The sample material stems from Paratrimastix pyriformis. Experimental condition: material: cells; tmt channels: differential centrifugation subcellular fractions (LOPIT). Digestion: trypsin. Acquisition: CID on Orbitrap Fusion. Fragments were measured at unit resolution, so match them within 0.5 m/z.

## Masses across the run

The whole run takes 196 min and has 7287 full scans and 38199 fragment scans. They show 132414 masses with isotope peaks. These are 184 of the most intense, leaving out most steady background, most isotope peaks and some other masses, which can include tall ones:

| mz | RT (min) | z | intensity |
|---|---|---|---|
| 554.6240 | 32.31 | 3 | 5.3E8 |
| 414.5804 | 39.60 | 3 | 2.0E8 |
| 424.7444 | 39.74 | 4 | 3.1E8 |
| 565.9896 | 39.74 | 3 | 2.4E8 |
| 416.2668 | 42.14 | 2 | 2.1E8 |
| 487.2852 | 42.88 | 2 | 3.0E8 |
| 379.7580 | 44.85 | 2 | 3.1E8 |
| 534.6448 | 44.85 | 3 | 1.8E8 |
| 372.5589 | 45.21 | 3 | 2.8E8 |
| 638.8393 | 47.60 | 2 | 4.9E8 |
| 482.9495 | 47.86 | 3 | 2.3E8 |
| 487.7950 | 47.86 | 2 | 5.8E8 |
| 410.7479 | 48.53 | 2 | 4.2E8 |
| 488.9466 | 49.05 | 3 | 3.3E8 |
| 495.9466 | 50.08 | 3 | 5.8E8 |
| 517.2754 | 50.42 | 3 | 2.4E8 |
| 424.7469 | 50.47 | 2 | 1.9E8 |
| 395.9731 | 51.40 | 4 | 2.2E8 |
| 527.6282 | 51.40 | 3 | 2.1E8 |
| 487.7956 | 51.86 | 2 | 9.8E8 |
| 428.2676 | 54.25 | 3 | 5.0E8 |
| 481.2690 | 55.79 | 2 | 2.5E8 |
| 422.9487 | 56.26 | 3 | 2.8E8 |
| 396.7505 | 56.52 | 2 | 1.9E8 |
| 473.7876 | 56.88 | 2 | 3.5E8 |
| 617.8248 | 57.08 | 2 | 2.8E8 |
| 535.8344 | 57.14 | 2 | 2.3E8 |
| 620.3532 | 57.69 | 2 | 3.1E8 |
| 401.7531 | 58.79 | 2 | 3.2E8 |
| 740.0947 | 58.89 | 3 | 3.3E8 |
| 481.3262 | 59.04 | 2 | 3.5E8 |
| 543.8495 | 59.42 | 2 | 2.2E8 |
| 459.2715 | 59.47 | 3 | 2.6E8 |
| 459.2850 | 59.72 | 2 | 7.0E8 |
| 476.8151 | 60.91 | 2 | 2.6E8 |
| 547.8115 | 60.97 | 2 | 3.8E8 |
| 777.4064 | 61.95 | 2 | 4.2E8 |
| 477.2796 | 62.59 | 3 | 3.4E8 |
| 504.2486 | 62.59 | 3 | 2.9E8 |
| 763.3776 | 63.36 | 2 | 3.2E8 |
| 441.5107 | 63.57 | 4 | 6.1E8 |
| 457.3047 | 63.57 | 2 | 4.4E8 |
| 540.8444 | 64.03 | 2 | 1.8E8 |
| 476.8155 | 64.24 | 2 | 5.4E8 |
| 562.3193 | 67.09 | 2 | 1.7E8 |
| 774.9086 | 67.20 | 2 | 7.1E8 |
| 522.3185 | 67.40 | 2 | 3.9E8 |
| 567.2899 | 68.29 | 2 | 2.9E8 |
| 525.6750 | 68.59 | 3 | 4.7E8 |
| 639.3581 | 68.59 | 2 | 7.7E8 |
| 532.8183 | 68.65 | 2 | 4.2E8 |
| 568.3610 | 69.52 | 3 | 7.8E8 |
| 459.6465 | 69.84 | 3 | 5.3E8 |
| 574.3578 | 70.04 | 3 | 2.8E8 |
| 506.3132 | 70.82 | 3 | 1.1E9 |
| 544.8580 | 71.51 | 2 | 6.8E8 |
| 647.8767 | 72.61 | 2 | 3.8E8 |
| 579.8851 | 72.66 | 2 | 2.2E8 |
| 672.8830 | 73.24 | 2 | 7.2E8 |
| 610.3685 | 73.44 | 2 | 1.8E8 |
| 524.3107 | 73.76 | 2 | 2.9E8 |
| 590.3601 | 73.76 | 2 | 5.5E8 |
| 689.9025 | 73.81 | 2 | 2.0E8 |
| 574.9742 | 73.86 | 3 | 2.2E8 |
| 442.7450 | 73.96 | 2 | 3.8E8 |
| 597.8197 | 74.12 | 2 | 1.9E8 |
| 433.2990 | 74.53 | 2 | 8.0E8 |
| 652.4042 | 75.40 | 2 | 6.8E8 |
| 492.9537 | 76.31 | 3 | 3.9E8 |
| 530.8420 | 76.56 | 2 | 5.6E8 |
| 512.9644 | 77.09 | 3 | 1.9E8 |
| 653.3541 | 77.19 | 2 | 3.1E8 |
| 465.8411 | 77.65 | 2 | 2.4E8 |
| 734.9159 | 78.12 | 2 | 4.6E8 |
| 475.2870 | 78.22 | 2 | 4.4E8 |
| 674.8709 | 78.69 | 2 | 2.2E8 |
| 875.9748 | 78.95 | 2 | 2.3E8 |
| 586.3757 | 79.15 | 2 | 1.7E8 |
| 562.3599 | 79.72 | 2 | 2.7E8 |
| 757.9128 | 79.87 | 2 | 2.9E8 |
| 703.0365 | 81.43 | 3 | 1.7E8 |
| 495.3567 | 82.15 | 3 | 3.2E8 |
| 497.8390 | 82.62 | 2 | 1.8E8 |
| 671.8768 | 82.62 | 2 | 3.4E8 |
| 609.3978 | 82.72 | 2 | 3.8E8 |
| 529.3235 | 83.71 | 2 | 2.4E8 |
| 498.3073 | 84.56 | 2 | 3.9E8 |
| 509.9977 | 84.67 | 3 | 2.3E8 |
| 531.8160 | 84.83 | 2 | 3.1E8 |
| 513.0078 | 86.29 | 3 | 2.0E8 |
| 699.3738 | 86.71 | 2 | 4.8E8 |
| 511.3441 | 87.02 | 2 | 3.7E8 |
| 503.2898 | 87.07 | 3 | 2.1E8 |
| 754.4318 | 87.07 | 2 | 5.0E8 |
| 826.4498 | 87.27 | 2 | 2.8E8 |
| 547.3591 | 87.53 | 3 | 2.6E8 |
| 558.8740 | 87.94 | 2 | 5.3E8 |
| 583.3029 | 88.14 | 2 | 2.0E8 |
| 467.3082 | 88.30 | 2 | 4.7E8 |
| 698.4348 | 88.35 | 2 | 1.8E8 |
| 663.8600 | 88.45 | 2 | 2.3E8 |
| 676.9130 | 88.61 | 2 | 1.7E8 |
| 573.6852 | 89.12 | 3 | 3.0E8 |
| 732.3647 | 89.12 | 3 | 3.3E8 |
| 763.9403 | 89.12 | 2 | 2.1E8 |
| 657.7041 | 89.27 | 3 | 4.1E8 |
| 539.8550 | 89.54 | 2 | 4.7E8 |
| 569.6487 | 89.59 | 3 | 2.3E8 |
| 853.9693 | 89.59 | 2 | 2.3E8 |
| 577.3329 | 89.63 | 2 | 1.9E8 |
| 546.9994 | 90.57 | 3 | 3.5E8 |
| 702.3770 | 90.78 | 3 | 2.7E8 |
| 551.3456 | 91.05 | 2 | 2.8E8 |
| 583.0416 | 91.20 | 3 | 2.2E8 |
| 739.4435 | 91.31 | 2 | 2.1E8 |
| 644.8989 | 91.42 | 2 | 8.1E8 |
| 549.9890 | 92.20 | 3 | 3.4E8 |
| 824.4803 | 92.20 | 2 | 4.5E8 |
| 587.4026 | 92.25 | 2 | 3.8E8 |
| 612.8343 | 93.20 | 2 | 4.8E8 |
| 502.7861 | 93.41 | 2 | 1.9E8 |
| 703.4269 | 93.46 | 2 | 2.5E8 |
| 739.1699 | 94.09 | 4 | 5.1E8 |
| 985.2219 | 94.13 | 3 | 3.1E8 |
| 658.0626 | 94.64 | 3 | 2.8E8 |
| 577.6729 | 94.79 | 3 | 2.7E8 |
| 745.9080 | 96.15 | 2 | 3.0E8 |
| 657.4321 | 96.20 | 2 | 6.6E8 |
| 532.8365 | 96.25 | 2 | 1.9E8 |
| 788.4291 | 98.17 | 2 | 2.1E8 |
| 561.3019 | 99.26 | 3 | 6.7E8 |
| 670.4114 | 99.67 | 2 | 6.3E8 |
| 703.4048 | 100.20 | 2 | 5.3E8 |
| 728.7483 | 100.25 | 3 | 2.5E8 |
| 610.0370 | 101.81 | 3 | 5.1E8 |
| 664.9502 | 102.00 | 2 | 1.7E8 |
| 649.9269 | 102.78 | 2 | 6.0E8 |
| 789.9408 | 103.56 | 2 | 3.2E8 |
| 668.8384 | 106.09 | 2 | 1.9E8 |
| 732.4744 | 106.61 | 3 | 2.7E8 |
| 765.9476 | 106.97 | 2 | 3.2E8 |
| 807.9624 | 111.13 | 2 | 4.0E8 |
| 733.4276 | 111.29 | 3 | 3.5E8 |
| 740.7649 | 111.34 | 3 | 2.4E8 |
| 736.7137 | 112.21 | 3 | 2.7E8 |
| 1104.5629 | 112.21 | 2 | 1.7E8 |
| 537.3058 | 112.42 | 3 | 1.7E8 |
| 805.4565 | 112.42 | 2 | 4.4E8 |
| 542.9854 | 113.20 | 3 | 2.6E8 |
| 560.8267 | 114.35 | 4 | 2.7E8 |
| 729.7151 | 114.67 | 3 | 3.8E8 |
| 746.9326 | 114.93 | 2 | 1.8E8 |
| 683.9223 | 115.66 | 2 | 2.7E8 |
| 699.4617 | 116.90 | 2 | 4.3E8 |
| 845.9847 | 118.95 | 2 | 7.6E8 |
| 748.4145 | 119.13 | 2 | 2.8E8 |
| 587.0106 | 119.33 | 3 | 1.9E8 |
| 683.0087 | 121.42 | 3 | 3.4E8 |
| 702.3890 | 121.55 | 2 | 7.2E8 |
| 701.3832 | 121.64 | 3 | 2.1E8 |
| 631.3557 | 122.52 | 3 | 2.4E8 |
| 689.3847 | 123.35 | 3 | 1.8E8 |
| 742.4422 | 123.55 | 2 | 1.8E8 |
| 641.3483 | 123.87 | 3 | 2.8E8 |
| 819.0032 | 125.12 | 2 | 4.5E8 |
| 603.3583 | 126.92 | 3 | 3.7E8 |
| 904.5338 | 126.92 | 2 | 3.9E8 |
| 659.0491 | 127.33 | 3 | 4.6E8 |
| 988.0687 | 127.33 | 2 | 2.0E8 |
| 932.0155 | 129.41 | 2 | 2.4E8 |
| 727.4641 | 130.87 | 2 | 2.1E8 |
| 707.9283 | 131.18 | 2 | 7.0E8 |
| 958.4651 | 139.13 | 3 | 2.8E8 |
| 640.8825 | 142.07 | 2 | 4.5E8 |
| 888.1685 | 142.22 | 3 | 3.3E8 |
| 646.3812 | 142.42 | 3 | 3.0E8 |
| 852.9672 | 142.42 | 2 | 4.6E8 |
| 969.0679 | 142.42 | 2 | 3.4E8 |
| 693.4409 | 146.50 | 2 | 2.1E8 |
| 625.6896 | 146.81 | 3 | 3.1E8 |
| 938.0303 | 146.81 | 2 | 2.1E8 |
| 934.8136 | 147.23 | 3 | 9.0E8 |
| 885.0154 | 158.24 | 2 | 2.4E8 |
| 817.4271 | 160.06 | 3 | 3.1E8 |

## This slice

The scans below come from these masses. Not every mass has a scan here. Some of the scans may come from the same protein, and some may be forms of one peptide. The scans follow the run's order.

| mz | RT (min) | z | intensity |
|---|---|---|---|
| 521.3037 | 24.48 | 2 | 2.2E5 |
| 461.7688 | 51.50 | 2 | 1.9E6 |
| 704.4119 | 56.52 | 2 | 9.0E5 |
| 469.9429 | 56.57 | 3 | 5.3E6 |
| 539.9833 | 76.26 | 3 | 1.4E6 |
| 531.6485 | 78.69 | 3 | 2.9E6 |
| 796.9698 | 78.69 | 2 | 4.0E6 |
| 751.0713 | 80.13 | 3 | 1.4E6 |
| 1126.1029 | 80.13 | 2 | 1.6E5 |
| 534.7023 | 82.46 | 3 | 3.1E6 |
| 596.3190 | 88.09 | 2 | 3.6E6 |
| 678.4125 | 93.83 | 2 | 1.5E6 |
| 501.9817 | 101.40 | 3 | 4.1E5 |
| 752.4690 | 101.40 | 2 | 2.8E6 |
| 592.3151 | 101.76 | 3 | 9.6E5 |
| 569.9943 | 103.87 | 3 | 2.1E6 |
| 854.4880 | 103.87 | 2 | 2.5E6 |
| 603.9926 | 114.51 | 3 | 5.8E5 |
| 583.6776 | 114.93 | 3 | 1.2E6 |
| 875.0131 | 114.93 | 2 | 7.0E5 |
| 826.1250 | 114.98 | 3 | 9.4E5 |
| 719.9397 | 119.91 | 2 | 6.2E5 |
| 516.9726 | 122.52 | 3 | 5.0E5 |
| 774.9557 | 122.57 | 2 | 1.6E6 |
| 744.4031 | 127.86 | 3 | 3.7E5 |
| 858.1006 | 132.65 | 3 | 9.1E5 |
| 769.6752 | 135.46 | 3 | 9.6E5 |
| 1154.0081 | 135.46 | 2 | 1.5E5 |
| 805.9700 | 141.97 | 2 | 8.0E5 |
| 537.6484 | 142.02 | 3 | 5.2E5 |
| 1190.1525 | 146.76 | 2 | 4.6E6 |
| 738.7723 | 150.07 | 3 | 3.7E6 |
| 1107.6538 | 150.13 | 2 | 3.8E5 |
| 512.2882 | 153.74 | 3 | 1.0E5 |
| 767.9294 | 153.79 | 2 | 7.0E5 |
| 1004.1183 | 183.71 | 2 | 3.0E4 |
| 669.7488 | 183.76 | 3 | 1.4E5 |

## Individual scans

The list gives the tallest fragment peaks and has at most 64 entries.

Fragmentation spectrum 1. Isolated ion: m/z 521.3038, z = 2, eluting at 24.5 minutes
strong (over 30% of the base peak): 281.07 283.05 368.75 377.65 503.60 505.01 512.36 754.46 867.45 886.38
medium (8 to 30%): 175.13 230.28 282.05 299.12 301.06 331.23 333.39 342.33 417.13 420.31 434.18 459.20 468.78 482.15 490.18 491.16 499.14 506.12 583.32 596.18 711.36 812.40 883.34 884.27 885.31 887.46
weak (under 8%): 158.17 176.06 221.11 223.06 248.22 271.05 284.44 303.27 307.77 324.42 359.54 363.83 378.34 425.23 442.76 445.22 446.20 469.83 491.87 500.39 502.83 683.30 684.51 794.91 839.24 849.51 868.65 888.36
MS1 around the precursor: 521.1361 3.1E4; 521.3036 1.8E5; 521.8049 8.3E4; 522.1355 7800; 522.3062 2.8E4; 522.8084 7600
Fragment assignments:
158.17 y1-NH3+
175.13 y1+
303.27 a1+
331.23 b1+
342.33 b4++ or y3-NH3+
377.65 b5++
446.20 y4+
459.20 b2+
512.36 p-H2O++
583.32 y5+
596.18 b3+
683.30 b4+
711.36 y6+
754.46 b5+
849.51 b6-H2O+
867.45 b6+
Proposed peptide: (+229.16)-TQHSALR [very strong, 99%]
Protein: Sec16 Sec23-binding domain-containing protein (PAPYR_5208, A0ABQ8ULS4)

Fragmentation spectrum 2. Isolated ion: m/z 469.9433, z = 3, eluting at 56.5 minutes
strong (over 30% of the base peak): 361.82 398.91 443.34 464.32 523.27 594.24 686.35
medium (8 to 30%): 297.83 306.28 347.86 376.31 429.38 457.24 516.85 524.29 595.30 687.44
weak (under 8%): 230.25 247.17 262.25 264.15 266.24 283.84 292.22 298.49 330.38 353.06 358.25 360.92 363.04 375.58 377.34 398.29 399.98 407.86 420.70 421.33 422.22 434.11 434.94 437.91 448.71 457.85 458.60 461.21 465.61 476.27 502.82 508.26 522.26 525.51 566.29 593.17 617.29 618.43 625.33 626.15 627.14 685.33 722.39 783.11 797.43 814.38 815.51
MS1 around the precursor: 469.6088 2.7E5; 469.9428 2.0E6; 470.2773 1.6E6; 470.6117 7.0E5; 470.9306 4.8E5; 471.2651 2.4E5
Fragment assignments:
262.25 y2++
297.83 b4++
361.82 b5++
376.31 y1+
377.34 y1+ iso1
407.86 y4++
429.38 a3+
443.34 b6++
457.24 b3+
516.85 b7++
523.27 y2+
524.29 y2+ iso1
594.24 b4+
595.30 b4+ iso1
686.35 y3+
687.44 y3+ iso1
722.39 b5+
797.43 y4-NH3+
814.38 y4+
815.51 y4+ iso1
Proposed peptide: (+229.16)-GAVHQYFK(+229.16) [very strong, 99%]
Protein: Sec16 Sec23-binding domain-containing protein (PAPYR_5208, A0ABQ8ULS4)

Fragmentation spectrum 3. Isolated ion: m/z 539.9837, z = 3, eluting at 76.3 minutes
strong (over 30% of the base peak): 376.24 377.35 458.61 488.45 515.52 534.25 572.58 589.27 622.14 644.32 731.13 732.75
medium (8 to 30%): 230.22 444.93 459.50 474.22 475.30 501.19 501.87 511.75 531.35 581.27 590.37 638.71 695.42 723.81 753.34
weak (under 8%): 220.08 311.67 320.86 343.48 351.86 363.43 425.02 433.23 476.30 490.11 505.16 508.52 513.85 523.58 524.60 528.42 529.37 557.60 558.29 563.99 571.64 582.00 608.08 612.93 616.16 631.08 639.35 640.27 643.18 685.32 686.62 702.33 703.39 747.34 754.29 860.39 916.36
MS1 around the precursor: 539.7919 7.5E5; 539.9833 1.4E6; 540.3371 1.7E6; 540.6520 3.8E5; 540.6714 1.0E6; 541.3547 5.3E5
Fragment assignments:
376.24 y1+
433.23 y5++
458.61 b6++
475.30 y2+
476.30 y2+ iso1
515.52 b7++
534.25 p-H2O+++
572.58 b8++
589.27 y3+
590.37 y3+ iso1
622.14 b9++
640.27 b4+
702.33 y4+
703.39 y4+ iso1
753.34 b5+
754.29 b5+ iso1
916.36 b6+
Proposed peptide: (+229.16)-DHSALYLNVK(+229.16) [very strong, 99%]
Protein: Uncharacterized protein (PAPYR_1752, A0ABQ8UR89)

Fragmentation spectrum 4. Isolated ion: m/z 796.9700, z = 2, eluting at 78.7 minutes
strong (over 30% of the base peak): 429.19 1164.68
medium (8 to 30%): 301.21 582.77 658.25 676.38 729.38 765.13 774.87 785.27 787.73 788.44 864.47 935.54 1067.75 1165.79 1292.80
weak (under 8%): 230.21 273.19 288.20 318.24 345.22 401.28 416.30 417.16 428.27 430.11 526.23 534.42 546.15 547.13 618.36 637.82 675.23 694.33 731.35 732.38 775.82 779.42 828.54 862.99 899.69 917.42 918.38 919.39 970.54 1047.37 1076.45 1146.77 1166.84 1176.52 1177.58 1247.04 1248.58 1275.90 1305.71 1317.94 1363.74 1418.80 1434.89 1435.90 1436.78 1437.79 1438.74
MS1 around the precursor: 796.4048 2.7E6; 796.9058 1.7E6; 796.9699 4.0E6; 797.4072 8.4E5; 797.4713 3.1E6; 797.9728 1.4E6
Fragment assignments:
273.19 a1+
301.21 b1+
401.28 a2+
429.19 b2+
430.11 b2+ iso1
526.23 b3+
582.77 y12++
658.25 y6+
676.38 b5-H2O+
694.33 b5+
729.38 y7+
787.73 p-H2O++
828.54 y8+
864.47 b7+
899.69 y9+
917.42 b8-H2O+
918.38 b8-NH3+
919.39 b8-NH3+ iso1
935.54 b8+
970.54 y10+
1067.75 y11+
1146.77 y12-H2O+
1164.68 y12+
1165.79 y12+ iso1
1292.80 y13+
1317.94 b12+
1418.80 b13+
Proposed peptide: (+229.16)-AQPPAAVAPTLATR [very strong, 99%]
Protein: Protein YIPF (PAPYR_2559, A0ABQ8UPL1)

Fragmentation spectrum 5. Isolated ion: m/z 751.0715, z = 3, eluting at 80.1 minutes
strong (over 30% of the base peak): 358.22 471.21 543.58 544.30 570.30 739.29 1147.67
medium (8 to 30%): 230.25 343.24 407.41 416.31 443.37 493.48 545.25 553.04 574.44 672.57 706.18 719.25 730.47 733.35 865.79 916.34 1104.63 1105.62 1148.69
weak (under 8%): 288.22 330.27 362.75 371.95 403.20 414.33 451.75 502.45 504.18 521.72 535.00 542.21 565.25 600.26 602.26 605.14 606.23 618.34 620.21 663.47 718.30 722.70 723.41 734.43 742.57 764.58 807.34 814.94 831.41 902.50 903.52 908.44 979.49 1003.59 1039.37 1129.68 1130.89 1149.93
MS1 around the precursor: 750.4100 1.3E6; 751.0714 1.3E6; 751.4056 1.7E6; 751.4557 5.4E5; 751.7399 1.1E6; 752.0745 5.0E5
Fragment assignments:
288.22 y2+
403.20 y3+
416.31 b6++
504.18 y4+
553.04 b9++
574.44 y11++
672.57 b12++
706.18 y6+
807.34 y7+
831.41 b6+
865.79 b16-H2O++
902.50 b7+
908.44 y8+
916.34 b17-H2O++
979.49 y9+
1003.59 b8+
1104.63 b9+
1105.62 b9+ iso1
1147.67 y11+
1148.69 y11+ iso1
Proposed peptide: (+229.16)-SLQTTAATTPAATTTTTDLR [strong, 90%]
Protein: Non-specific serine/threonine protein kinase (PAPYR_10466, A0ABQ8UD23)

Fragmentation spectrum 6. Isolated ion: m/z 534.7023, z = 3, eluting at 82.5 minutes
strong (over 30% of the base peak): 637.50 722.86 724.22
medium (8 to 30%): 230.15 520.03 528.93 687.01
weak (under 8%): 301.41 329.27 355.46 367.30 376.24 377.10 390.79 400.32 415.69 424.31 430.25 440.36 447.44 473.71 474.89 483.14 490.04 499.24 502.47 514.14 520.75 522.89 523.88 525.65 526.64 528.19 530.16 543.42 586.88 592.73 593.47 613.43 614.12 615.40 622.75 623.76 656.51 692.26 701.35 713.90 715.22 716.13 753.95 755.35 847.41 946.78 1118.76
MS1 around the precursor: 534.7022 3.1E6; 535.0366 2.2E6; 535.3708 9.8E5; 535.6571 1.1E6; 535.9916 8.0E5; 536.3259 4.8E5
Fragment assignments:
329.27 b1+
367.30 y2++
376.24 y1+
377.10 y1+ iso1
424.31 y3++
430.25 b2+
473.71 y4++
528.93 p-H2O+++
543.42 b3+
586.88 y6++
614.12 b7++
637.50 y7++
656.51 b4+
Proposed peptide: (+229.16)-VTILVNK(+229.16)K(+229.16) [very strong, 99%]
Protein: RNA recognition motif protein (PAPYR_944, A0ABQ8UX42)

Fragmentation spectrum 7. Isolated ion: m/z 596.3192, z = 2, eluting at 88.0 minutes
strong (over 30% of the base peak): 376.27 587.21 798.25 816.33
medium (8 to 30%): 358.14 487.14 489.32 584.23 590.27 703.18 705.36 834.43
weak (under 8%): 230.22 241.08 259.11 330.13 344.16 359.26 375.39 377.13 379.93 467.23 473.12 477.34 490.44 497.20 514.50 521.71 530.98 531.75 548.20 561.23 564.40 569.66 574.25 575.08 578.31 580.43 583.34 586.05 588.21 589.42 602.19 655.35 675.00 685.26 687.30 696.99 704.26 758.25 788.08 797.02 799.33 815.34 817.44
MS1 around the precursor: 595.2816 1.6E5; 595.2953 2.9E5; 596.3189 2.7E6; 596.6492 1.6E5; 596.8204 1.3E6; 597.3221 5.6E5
Fragment assignments:
241.08 b2-H2O+
330.13 a3+
358.14 b3+
376.27 y1+
377.13 y1+ iso1
467.23 y6++
487.14 b4+
489.32 y2+
490.44 y2+ iso1
584.23 b5-H2O+
587.21 p-H2O++
590.27 y3+
685.26 b6-H2O+
703.18 b6+
704.26 b6+ iso1
705.36 y4+
798.25 b7-H2O+
816.33 b7+
834.43 y5+
Proposed peptide: (+42.01)-SEVEDTLK(+229.16) [very strong, 99%]
Protein: Dynein light chain roadblock (PAPYR_4000, A0ABQ8URF1)

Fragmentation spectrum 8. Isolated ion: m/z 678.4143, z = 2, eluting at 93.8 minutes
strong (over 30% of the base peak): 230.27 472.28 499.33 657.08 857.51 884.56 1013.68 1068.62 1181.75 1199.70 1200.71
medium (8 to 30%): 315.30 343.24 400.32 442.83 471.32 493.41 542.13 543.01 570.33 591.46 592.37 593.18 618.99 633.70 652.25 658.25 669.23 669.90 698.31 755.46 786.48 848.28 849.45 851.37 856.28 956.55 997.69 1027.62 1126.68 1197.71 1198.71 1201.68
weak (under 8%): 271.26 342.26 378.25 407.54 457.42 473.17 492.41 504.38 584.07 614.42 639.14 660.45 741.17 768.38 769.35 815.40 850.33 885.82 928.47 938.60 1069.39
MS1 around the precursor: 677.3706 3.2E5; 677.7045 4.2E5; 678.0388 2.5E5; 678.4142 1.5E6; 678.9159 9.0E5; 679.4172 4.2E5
Fragment assignments:
271.26 y2-NH3+
315.30 a1+
342.26 y3-NH3+
343.24 b1+
400.32 b2+
471.32 a3+
472.28 y4+
473.17 y4+ iso1
499.33 b3+
570.33 b4+
669.23 p-H2O++
698.31 b5+
755.46 b6+
768.38 y7-H2O+
769.35 y7-NH3+
786.48 y7+
857.51 y8+
884.56 b7+
938.60 y9-H2O+
956.55 y9+
997.69 b8+
1013.68 y10+
1068.62 b9+
1181.75 b10+
Proposed peptide: (+229.16)-LGVAQGELAIR [very strong, 99%]
Protein: Thioredoxin domain-containing protein (PAPYR_6332, A0ABQ8UH04)

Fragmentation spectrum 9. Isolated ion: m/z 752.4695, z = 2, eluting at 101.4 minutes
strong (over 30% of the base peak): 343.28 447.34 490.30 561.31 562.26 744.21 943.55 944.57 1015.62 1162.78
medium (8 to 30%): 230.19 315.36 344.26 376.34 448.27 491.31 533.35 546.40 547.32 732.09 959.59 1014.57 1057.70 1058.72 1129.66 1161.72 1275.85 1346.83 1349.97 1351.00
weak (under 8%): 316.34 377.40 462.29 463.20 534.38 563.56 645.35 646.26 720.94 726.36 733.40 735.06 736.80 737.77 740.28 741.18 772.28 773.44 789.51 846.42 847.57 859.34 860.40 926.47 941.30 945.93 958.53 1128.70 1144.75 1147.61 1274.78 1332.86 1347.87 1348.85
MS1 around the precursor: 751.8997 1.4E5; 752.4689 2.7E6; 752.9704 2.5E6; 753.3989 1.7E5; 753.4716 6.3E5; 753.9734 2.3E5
Fragment assignments:
315.36 a1+
343.28 b1+
376.34 y1+
377.40 y1+ iso1
447.34 y2+
448.27 y2+ iso1
462.29 a2+
490.30 b2+
533.35 a3+
546.40 y3+
561.31 b3+
645.35 y4+
646.26 y4+ iso1
846.42 y6+
847.57 y6+ iso1
859.34 b6+
926.47 y7-NH3+
943.55 y7+
958.53 b7+
1014.57 y8+
1057.70 b8+
1128.70 b9+
1144.75 y9-NH3+
1161.72 y9+
Proposed peptide: (+229.16)-IFAPNSVVAK(+229.16) [very strong, 99%]
Protein: 60S ribosomal protein L18a (PAPYR_6973, A0ABQ8UL49)

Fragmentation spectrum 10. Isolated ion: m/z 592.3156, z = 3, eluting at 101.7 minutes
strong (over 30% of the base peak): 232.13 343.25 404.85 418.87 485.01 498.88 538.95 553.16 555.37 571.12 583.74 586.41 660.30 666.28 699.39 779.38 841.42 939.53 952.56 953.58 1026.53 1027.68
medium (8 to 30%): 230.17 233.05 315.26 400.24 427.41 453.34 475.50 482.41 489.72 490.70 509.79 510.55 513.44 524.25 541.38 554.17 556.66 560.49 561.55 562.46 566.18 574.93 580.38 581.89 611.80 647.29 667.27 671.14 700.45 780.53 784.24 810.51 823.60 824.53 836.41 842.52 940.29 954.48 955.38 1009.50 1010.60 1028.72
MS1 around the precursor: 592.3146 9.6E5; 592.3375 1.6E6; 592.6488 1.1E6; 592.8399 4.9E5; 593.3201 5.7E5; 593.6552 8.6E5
Fragment assignments:
315.26 a1+
343.25 b1+
418.87 b5++
489.72 b6-H2O++
498.88 b6++
538.95 y8++
553.16 y4+
554.17 y4+ iso1
555.37 b7++
586.41 p-H2O+++
611.80 b8++
647.29 b9++
660.30 y10++
666.28 y5+
667.27 y5+ iso1
699.39 b4+
700.45 b4+ iso1
779.38 y6+
780.53 y6+ iso1
836.41 b5+
939.53 y7+
Proposed peptide: (+229.16)-LIQDHC(+57.02)LLAC(+57.02)FR [very strong, 99%]
Protein: Eukaryotic translation initiation factor 4E type (PAPYR_12485, A0ABQ8U1T4)

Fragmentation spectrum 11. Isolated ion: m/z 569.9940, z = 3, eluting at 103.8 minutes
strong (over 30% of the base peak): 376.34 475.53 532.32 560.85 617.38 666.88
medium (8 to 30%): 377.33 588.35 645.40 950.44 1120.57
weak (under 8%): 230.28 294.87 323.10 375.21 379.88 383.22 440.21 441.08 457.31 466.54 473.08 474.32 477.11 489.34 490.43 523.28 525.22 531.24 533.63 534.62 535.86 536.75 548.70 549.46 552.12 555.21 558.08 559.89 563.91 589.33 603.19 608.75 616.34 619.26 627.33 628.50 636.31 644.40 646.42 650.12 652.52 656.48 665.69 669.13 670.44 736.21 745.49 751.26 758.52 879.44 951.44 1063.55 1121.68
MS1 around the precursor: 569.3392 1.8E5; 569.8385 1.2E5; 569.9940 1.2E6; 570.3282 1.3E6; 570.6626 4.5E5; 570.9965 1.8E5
Fragment assignments:
376.34 y1+
377.33 y1+ iso1
379.88 y5++
440.21 b5++
475.53 b6++ or y2+
532.32 b7++
560.85 b8++
588.35 y3+
589.33 y3+ iso1
617.38 b9++
645.40 y4+
646.42 y4+ iso1
666.88 b10++
758.52 y5+
950.44 b6+
951.44 b6+ iso1
1120.57 b8+
1121.68 b8+ iso1
Proposed peptide: (+229.16)-NEYDQALGLVK(+229.16) [very strong, 99%]
Protein: Sec16 Sec23-binding domain-containing protein (PAPYR_5208, A0ABQ8ULS4)

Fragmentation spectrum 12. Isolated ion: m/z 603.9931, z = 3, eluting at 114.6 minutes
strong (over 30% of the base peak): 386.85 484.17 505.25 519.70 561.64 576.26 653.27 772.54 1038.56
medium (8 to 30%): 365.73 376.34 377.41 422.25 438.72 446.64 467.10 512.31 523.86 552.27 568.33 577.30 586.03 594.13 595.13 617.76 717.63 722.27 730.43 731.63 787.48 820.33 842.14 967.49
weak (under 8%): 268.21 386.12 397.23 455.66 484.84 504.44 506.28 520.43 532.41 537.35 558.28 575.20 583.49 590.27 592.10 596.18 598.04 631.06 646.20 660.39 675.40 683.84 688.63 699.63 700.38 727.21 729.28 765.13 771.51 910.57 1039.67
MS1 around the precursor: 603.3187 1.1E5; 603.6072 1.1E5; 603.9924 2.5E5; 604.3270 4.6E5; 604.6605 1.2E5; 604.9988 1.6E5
Fragment assignments:
376.34 y1+
377.41 y1+ iso1
386.85 y5++
422.25 y6++
484.17 b6++
505.25 y2+
506.28 y2+ iso1
519.70 b7++
568.33 b8++
576.26 y3+ or y8++
617.76 b9++
653.27 b10++
660.39 b4+
675.40 y4+
772.54 y5+
820.33 b5+
967.49 b6+
1038.56 b7+
1039.67 b7+ iso1
Proposed peptide: (+229.16)-LMDAC(+57.02)FAPVAEK(+229.16) [very strong, 99%]
Protein: Leucine Rich Repeat family protein (PAPYR_9431, A0ABQ8UD39)

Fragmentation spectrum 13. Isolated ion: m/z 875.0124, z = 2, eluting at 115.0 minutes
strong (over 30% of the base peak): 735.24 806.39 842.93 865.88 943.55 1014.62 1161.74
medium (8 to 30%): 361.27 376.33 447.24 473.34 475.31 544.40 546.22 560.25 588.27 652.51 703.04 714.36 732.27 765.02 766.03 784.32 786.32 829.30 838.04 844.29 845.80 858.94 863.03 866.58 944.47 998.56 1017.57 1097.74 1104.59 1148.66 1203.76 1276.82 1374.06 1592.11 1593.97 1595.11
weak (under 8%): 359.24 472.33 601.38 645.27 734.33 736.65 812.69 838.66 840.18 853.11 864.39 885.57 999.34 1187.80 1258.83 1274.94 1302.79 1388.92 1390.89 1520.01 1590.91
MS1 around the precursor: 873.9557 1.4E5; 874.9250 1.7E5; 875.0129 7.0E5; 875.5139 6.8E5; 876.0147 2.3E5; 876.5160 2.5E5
Against scan 9, the neutral mass is about 245.09 Da heavier. Shared peaks include scan 9's y1+, y3+, y4+, y7+, y8+ and y9+. Shifted by that mass: that scan's b1+ to 588.27 (b3+ here), b2+ to 735.24 (b4+ here), b3+ to 806.39 (b5+ here), b6+ to 1104.59 (b8+ here), b7+ to 1203.76 (b9+ here).
Fragment assignments:
359.24 y1-NH3+
361.27 b1+
376.33 y1+
447.24 y2+ or a2+
472.33 y7++
475.31 b2+
546.22 y3+
560.25 a3+
588.27 b3+
645.27 y4+
714.36 y5-H2O+
732.27 y5+
735.24 b4+
806.39 b5+
865.88 p-H2O++
885.57 b6-H2O+
943.55 y7+
944.47 y7+ iso1
1014.62 y8+
1017.57 b7+
1104.59 b8+
1161.74 y9+
1203.76 b9+
1302.79 b10+
1388.92 y11+
Proposed peptide: (+229.16)-MNIFAPNSVVAK(+229.16) [very strong, 99%]
Protein: 60S ribosomal protein L18a (PAPYR_6973, A0ABQ8UL49)

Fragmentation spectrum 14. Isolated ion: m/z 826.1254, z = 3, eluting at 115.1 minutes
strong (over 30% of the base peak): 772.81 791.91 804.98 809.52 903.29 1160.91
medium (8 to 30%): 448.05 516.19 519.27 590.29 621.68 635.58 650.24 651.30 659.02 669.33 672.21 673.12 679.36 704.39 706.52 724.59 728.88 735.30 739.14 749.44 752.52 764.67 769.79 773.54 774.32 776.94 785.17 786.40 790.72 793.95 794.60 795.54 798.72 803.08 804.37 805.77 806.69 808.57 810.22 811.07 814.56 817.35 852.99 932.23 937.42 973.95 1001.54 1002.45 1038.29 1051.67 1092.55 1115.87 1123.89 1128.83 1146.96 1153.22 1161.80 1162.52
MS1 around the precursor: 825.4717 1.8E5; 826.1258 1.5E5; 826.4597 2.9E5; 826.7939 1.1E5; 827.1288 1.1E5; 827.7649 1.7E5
Fragment assignments: nothing assigned
Proposed peptide: not identified

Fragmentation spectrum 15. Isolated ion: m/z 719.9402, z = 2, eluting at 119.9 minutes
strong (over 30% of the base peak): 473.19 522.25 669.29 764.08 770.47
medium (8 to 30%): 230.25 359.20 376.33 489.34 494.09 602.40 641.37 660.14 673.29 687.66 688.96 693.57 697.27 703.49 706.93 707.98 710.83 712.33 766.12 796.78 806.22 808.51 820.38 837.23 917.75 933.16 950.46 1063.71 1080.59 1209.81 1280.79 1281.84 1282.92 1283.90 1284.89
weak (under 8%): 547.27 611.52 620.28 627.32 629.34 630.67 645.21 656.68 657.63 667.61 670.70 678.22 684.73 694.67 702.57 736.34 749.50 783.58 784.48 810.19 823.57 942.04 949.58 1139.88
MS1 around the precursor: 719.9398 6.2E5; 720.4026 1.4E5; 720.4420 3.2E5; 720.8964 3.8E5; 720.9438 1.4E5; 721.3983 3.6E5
Fragment assignments:
359.20 b1+
376.33 y1+
489.34 y2+
522.25 b2+
602.40 y3+
641.37 a3+
669.29 b3+
710.83 p-H2O++
770.47 y5+
950.46 b6+
1080.59 y7+
Proposed peptide: (+229.16)-EYFPALLK(+229.16) [very strong, 99%]
Protein: Non-specific serine/threonine protein kinase (PAPYR_10466, A0ABQ8UD23)

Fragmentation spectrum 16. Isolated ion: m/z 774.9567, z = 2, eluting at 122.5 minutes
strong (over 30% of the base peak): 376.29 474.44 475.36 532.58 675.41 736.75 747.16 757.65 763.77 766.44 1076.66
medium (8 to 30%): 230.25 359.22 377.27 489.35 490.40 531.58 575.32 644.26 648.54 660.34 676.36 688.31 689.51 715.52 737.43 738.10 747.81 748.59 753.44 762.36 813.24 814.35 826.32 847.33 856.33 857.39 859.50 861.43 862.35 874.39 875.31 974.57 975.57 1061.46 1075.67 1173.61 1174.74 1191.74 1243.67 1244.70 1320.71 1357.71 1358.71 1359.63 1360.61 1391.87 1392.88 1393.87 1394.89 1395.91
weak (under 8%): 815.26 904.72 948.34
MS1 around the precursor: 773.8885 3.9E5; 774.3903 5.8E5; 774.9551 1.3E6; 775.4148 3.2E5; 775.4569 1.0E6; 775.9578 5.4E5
Fragment assignments:
359.22 b1+
376.29 y1+
489.35 y2+
490.40 y2+ iso1
575.32 b3+
660.34 a4+
675.41 y3+
688.31 b4+
861.43 y5+
874.39 b6+
974.57 y6+
1075.67 y7+
1173.61 b8+
Proposed peptide: (+229.16)-EDTLSVWLK(+229.16) [very strong, 99%]
Protein: Eukaryotic translation initiation factor 4E type (PAPYR_12485, A0ABQ8U1T4)

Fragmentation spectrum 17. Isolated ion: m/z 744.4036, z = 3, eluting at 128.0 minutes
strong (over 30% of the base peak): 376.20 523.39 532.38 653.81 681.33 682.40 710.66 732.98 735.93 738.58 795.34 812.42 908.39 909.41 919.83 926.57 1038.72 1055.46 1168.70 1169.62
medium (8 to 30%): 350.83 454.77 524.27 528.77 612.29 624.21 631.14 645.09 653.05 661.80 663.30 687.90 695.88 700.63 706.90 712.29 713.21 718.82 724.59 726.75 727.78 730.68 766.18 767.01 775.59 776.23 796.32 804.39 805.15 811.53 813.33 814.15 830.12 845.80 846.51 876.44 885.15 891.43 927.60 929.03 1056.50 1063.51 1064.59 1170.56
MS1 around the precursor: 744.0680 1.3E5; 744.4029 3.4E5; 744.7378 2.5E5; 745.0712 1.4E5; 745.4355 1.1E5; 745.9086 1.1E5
Fragment assignments:
376.20 y1+
523.39 y2+
524.27 y2+ iso1
528.77 b7++
532.38 y7++
624.21 y3+
653.81 b9++
663.30 y4-H2O+
681.33 y4+
682.40 y4+ iso1
710.66 b10++
718.82 y10++
738.58 p-H2O+++
767.01 b11-H2O++
795.34 b5+
796.32 b5+ iso1
804.39 b12++
812.42 y5+
813.33 y5+ iso1
891.43 y13-H2O++ or b6-NH3+
908.39 b6+
926.57 y6+
927.60 y6+ iso1
1055.46 b7+
1056.50 b7+ iso1
1063.51 y7+
1064.59 y7+ iso1
1168.70 b8+
Proposed peptide: (+229.16)-TTAYELFLHNMGTFK(+229.16) [very strong, 99%]
Protein: Eukaryotic translation initiation factor 4E type (PAPYR_12485, A0ABQ8U1T4)

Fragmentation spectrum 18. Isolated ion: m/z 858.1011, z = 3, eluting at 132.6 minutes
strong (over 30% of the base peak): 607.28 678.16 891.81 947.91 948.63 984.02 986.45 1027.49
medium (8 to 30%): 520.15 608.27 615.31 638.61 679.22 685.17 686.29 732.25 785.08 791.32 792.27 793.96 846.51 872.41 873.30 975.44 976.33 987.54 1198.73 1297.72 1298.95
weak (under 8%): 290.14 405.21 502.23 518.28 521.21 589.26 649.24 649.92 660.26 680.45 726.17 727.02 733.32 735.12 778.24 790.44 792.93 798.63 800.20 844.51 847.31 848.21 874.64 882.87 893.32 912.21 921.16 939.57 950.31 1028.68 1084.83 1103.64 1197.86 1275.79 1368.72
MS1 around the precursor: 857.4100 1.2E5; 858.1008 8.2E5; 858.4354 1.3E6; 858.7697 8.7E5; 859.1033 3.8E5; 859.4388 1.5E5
Fragment assignments:
290.14 y2+
405.21 y3+
502.23 b3+
520.15 y4+
521.21 y4+ iso1
589.26 y5-H2O+
607.28 y5+
608.27 y5+ iso1
615.31 b4+
638.61 y12++
660.26 y6-H2O+
678.16 y6+
679.22 y6+ iso1
685.17 b11++
686.29 b5+
785.08 y15-H2O++
790.44 b13-H2O++
791.32 y7+
792.27 y7+ iso1
793.96 y15++
872.41 b6+
873.30 b6+ iso1
891.81 b15++
947.91 b16++
975.44 y9+
984.02 b17++
986.45 b7+
987.54 b7+ iso1
1027.49 b18++
1297.72 b10+
1368.72 b11+
Proposed peptide: (+229.16)-NSALAWNPDVATQLAIASDDDR [very strong, 99%]
Protein: Sec16 Sec23-binding domain-containing protein (PAPYR_5208, A0ABQ8ULS4)

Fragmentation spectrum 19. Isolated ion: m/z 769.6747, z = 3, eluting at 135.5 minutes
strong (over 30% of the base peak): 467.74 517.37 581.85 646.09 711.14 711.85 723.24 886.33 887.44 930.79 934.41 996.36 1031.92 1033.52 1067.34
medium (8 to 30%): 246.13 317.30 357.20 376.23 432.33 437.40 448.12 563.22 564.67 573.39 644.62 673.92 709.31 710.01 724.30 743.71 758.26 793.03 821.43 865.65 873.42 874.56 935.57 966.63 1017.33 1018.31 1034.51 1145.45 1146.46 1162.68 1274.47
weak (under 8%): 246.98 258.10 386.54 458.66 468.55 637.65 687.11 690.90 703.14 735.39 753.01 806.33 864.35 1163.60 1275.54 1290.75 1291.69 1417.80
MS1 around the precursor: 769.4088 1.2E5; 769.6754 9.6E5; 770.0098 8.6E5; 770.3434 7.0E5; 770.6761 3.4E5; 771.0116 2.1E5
Fragment assignments:
246.13 y2+
317.30 y3+ or a1+
432.33 b6++
448.12 y4+
467.74 b7++
517.37 b8++
563.22 y5+
564.67 y9-NH3++ or y9-H2O++
573.39 y9++
581.85 b9++
637.65 y10++
646.09 b10++
687.11 y11++
711.14 b11++
723.24 y6+
724.30 y6+ iso1
793.03 b12++
806.33 b5+
886.33 y7+
887.44 y7+ iso1
930.79 b14++
934.41 b7+
935.57 b7+ iso1
996.36 b15++
1017.33 y8+
1018.31 y8+ iso1
1031.92 b16++
1033.52 b8+
1034.51 b8+ iso1
1067.34 b17++
1145.45 y9+
1146.46 y9+ iso1
1274.47 y10+
1275.54 y10+ iso1
1290.75 b10+
1291.69 b10+ iso1
Proposed peptide: (+229.16)-DTSLC(+57.02)GAVEQMYC(+57.02)DMAAR [very strong, 99%]
Protein: 60S ribosomal protein L18a (PAPYR_6973, A0ABQ8UL49)

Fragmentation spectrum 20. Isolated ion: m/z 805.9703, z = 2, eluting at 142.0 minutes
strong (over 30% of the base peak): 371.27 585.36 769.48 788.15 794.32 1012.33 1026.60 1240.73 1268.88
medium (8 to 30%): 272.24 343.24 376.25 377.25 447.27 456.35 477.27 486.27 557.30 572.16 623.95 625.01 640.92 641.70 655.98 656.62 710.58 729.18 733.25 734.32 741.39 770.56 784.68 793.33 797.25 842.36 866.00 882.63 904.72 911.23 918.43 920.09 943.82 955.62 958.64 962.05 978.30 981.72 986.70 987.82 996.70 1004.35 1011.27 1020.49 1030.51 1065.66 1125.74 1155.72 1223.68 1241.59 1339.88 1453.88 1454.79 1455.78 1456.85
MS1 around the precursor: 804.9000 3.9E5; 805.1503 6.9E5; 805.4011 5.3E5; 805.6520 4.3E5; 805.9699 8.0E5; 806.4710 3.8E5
Fragment assignments:
272.24 y2+
343.24 b1+
371.27 y3+
456.35 b2+
486.27 y4+
557.30 a3+
585.36 b3+
656.62 b4+
729.18 y6+
769.48 b5+
770.56 b5+ iso1
797.25 p-H2O++
842.36 y7+
882.63 b6+
955.62 y8+
996.70 b7+
1026.60 y9+
1125.74 b8+
1155.72 y10+
1223.68 b9-NH3+
1240.73 b9+
1241.59 b9+ iso1
1268.88 y11+
1339.88 b10+
Proposed peptide: (+229.16)-LLEAILNEDVPR [very strong, 99%]
Protein: Sec16 Sec23-binding domain-containing protein (PAPYR_5208, A0ABQ8ULS4)

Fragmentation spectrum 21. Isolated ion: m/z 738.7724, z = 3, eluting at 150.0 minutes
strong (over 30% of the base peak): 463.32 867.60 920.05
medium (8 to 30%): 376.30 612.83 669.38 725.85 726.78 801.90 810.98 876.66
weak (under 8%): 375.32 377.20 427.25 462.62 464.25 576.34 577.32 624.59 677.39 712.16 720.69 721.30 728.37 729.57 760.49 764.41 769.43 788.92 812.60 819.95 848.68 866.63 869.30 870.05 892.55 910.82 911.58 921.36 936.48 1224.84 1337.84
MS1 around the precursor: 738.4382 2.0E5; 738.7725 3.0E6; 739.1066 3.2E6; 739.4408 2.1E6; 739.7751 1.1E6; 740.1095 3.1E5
Fragment assignments:
376.30 y1+
377.20 y1+ iso1
463.32 y2+
464.25 y2+ iso1
576.34 y3+
612.83 b9++
669.38 b10++
677.39 y4+
725.85 b11++
764.41 y5+
769.43 b12++
810.98 b13-H2O++
812.60 b5+
819.95 b13++
867.60 b14-H2O++
876.66 b14++
920.05 b15++
Proposed peptide: (+229.16)-IIENLPDEALISTLSK(+229.16) [very strong, 99%]
Protein: Sec16 Sec23-binding domain-containing protein (PAPYR_5208, A0ABQ8ULS4)

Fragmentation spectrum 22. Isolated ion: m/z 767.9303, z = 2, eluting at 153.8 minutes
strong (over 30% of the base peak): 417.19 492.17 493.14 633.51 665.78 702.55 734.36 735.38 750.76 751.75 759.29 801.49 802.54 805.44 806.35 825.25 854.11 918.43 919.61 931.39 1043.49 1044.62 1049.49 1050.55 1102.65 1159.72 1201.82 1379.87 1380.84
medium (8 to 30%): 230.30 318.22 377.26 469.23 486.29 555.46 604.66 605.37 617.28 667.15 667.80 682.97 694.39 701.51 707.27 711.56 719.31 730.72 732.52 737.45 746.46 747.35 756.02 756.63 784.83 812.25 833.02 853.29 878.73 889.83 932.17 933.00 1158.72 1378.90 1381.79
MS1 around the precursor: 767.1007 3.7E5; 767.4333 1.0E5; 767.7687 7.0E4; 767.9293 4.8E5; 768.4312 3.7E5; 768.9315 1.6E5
Fragment assignments:
377.26 b1+
469.23 y4-NH3+
486.29 y4+
492.17 b2+
493.14 b2+ iso1
605.37 b3+
617.28 y5+
734.36 b4+
735.38 b4+ iso1
801.49 y7+
805.44 b5+
918.43 b6+
1043.49 y9+
1049.49 b7+
Proposed peptide: (+229.16)-FDLEALMPTLR [very strong, 99%]
Protein: Thioredoxin domain-containing protein (PAPYR_6332, A0ABQ8UH04)

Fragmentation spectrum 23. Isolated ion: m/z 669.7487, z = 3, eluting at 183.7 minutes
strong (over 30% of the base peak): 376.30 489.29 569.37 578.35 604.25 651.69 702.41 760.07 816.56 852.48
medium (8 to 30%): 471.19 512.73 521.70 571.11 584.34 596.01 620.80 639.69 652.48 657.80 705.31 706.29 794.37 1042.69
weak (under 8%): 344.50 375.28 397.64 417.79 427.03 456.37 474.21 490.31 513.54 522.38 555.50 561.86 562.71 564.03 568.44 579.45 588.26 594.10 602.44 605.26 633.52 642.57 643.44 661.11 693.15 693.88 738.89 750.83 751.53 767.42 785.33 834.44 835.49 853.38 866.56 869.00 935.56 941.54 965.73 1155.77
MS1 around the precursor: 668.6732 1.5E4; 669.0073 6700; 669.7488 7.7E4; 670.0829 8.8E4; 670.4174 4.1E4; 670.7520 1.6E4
Fragment assignments:
376.30 y1+
456.37 b2+
471.19 b6++ or y2-H2O+
489.29 y2+
490.31 y2+ iso1
512.73 b7-H2O++
521.70 b7++
569.37 b8-H2O++
578.35 b8++
584.34 b3+
604.25 y3+
605.26 y3+ iso1
651.69 b9++
702.41 b10++
705.31 y4+
706.29 y4+ iso1
760.07 b11++
794.37 b5+
816.56 b12++
834.44 y5-H2O+
852.48 y5+
853.38 y5+ iso1
941.54 b6+
965.73 y6+
1042.69 b7+
1155.77 b8+
Proposed peptide: (+229.16)-IIQPLFTLFTDLK(+229.16) [very strong, 99%]
Protein: Non-specific serine/threonine protein kinase (PAPYR_10466, A0ABQ8UD23)

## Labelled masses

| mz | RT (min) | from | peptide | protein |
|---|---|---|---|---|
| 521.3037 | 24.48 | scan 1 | (+229.16)-TQHSALR | Sec16 Sec23-binding domain-containing protein (A0ABQ8ULS4) |
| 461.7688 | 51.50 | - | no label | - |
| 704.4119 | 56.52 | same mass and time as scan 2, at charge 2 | (+229.16)-GAVHQYFK(+229.16) | Sec16 Sec23-binding domain-containing protein (A0ABQ8ULS4) |
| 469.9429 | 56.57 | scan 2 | (+229.16)-GAVHQYFK(+229.16) | Sec16 Sec23-binding domain-containing protein (A0ABQ8ULS4) |
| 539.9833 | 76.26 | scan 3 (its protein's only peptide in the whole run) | (+229.16)-DHSALYLNVK(+229.16) | Uncharacterized protein (A0ABQ8UR89) (rests on one peptide) |
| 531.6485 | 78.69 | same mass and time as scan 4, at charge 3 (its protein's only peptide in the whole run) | (+229.16)-AQPPAAVAPTLATR | Protein YIPF (A0ABQ8UPL1) (rests on one peptide) |
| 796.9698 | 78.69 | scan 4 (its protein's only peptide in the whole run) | (+229.16)-AQPPAAVAPTLATR | Protein YIPF (A0ABQ8UPL1) (rests on one peptide) |
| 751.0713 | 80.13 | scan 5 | (+229.16)-SLQTTAATTPAATTTTTDLR | Non-specific serine/threonine protein kinase (A0ABQ8UD23) |
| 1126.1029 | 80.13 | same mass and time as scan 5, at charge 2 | (+229.16)-SLQTTAATTPAATTTTTDLR | Non-specific serine/threonine protein kinase (A0ABQ8UD23) |
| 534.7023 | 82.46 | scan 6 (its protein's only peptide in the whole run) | (+229.16)-VTILVNK(+229.16)K(+229.16) | RNA recognition motif protein (A0ABQ8UX42) (rests on one peptide) |
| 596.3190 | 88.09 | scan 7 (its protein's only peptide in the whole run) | (+42.01)-SEVEDTLK(+229.16) | Dynein light chain roadblock (A0ABQ8URF1) (rests on one peptide) |
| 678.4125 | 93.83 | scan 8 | (+229.16)-LGVAQGELAIR | Thioredoxin domain-containing protein (A0ABQ8UH04) |
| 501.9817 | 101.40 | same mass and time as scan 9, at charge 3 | (+229.16)-IFAPNSVVAK(+229.16) | 60S ribosomal protein L18a (A0ABQ8UL49) |
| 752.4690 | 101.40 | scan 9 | (+229.16)-IFAPNSVVAK(+229.16) | 60S ribosomal protein L18a (A0ABQ8UL49) |
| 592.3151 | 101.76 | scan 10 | (+229.16)-LIQDHC(+57.02)LLAC(+57.02)FR | Eukaryotic translation initiation factor 4E type (A0ABQ8U1T4) |
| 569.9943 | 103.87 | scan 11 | (+229.16)-NEYDQALGLVK(+229.16) | Sec16 Sec23-binding domain-containing protein (A0ABQ8ULS4) |
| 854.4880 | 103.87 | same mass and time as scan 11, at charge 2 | (+229.16)-NEYDQALGLVK(+229.16) | Sec16 Sec23-binding domain-containing protein (A0ABQ8ULS4) |
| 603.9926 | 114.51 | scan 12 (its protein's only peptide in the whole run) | (+229.16)-LMDAC(+57.02)FAPVAEK(+229.16) | Leucine Rich Repeat family protein (A0ABQ8UD39) (rests on one peptide) |
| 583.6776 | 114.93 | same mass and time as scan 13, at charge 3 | (+229.16)-MNIFAPNSVVAK(+229.16) | 60S ribosomal protein L18a (A0ABQ8UL49) |
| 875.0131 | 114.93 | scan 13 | (+229.16)-MNIFAPNSVVAK(+229.16) | 60S ribosomal protein L18a (A0ABQ8UL49) |
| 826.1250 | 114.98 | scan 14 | no label | - |
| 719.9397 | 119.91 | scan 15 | (+229.16)-EYFPALLK(+229.16) | Non-specific serine/threonine protein kinase (A0ABQ8UD23) |
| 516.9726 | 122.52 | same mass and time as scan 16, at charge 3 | (+229.16)-EDTLSVWLK(+229.16) | Eukaryotic translation initiation factor 4E type (A0ABQ8U1T4) |
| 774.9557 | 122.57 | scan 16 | (+229.16)-EDTLSVWLK(+229.16) | Eukaryotic translation initiation factor 4E type (A0ABQ8U1T4) |
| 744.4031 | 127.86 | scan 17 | (+229.16)-TTAYELFLHNMGTFK(+229.16) | Eukaryotic translation initiation factor 4E type (A0ABQ8U1T4) |
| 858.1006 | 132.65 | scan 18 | (+229.16)-NSALAWNPDVATQLAIASDDDR | Sec16 Sec23-binding domain-containing protein (A0ABQ8ULS4) |
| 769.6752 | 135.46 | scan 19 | (+229.16)-DTSLC(+57.02)GAVEQMYC(+57.02)DMAAR | 60S ribosomal protein L18a (A0ABQ8UL49) |
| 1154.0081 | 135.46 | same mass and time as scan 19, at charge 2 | (+229.16)-DTSLC(+57.02)GAVEQMYC(+57.02)DMAAR | 60S ribosomal protein L18a (A0ABQ8UL49) |
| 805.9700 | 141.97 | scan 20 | (+229.16)-LLEAILNEDVPR | Sec16 Sec23-binding domain-containing protein (A0ABQ8ULS4) |
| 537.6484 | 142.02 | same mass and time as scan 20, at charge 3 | (+229.16)-LLEAILNEDVPR | Sec16 Sec23-binding domain-containing protein (A0ABQ8ULS4) |
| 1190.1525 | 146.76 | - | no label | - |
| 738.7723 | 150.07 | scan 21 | (+229.16)-IIENLPDEALISTLSK(+229.16) | Sec16 Sec23-binding domain-containing protein (A0ABQ8ULS4) |
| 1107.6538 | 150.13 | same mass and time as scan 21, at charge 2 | (+229.16)-IIENLPDEALISTLSK(+229.16) | Sec16 Sec23-binding domain-containing protein (A0ABQ8ULS4) |
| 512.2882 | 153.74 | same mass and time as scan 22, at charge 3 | (+229.16)-FDLEALMPTLR | Thioredoxin domain-containing protein (A0ABQ8UH04) |
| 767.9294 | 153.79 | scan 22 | (+229.16)-FDLEALMPTLR | Thioredoxin domain-containing protein (A0ABQ8UH04) |
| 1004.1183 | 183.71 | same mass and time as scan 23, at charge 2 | (+229.16)-IIQPLFTLFTDLK(+229.16) | Non-specific serine/threonine protein kinase (A0ABQ8UD23) |
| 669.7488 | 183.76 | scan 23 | (+229.16)-IIQPLFTLFTDLK(+229.16) | Non-specific serine/threonine protein kinase (A0ABQ8UD23) |

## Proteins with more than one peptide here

- Scans 1, 2, 11, 18, 20 and 21: 6 peptides of Sec16 Sec23-binding domain-containing protein (PAPYR_5208, A0ABQ8ULS4). These scans cover residues 99-114, 216-237, 389-395, 606-613, 622-633 and 1088-1098 of its 1128 residues.
- Scans 5, 15 and 23: 3 peptides of Non-specific serine/threonine protein kinase (PAPYR_10466, A0ABQ8UD23). These scans cover residues 54-66, 1314-1333 and 1929-1936 of its 2366 residues.
- Scans 8 and 22: 2 peptides of Thioredoxin domain-containing protein (PAPYR_6332, A0ABQ8UH04). These scans cover residues 284-294 and 533-543 of its 742 residues.
- Scans 9, 13 and 19: 3 peptides of 60S ribosomal protein L18a (PAPYR_6973, A0ABQ8UL49). These scans cover residues 25-36 and 94-111 of its 174 residues.
- Scans 10, 16 and 17: 3 peptides of Eukaryotic translation initiation factor 4E type (PAPYR_12485, A0ABQ8U1T4). These scans cover residues 26-40, 57-68 and 126-134 of its 245 residues.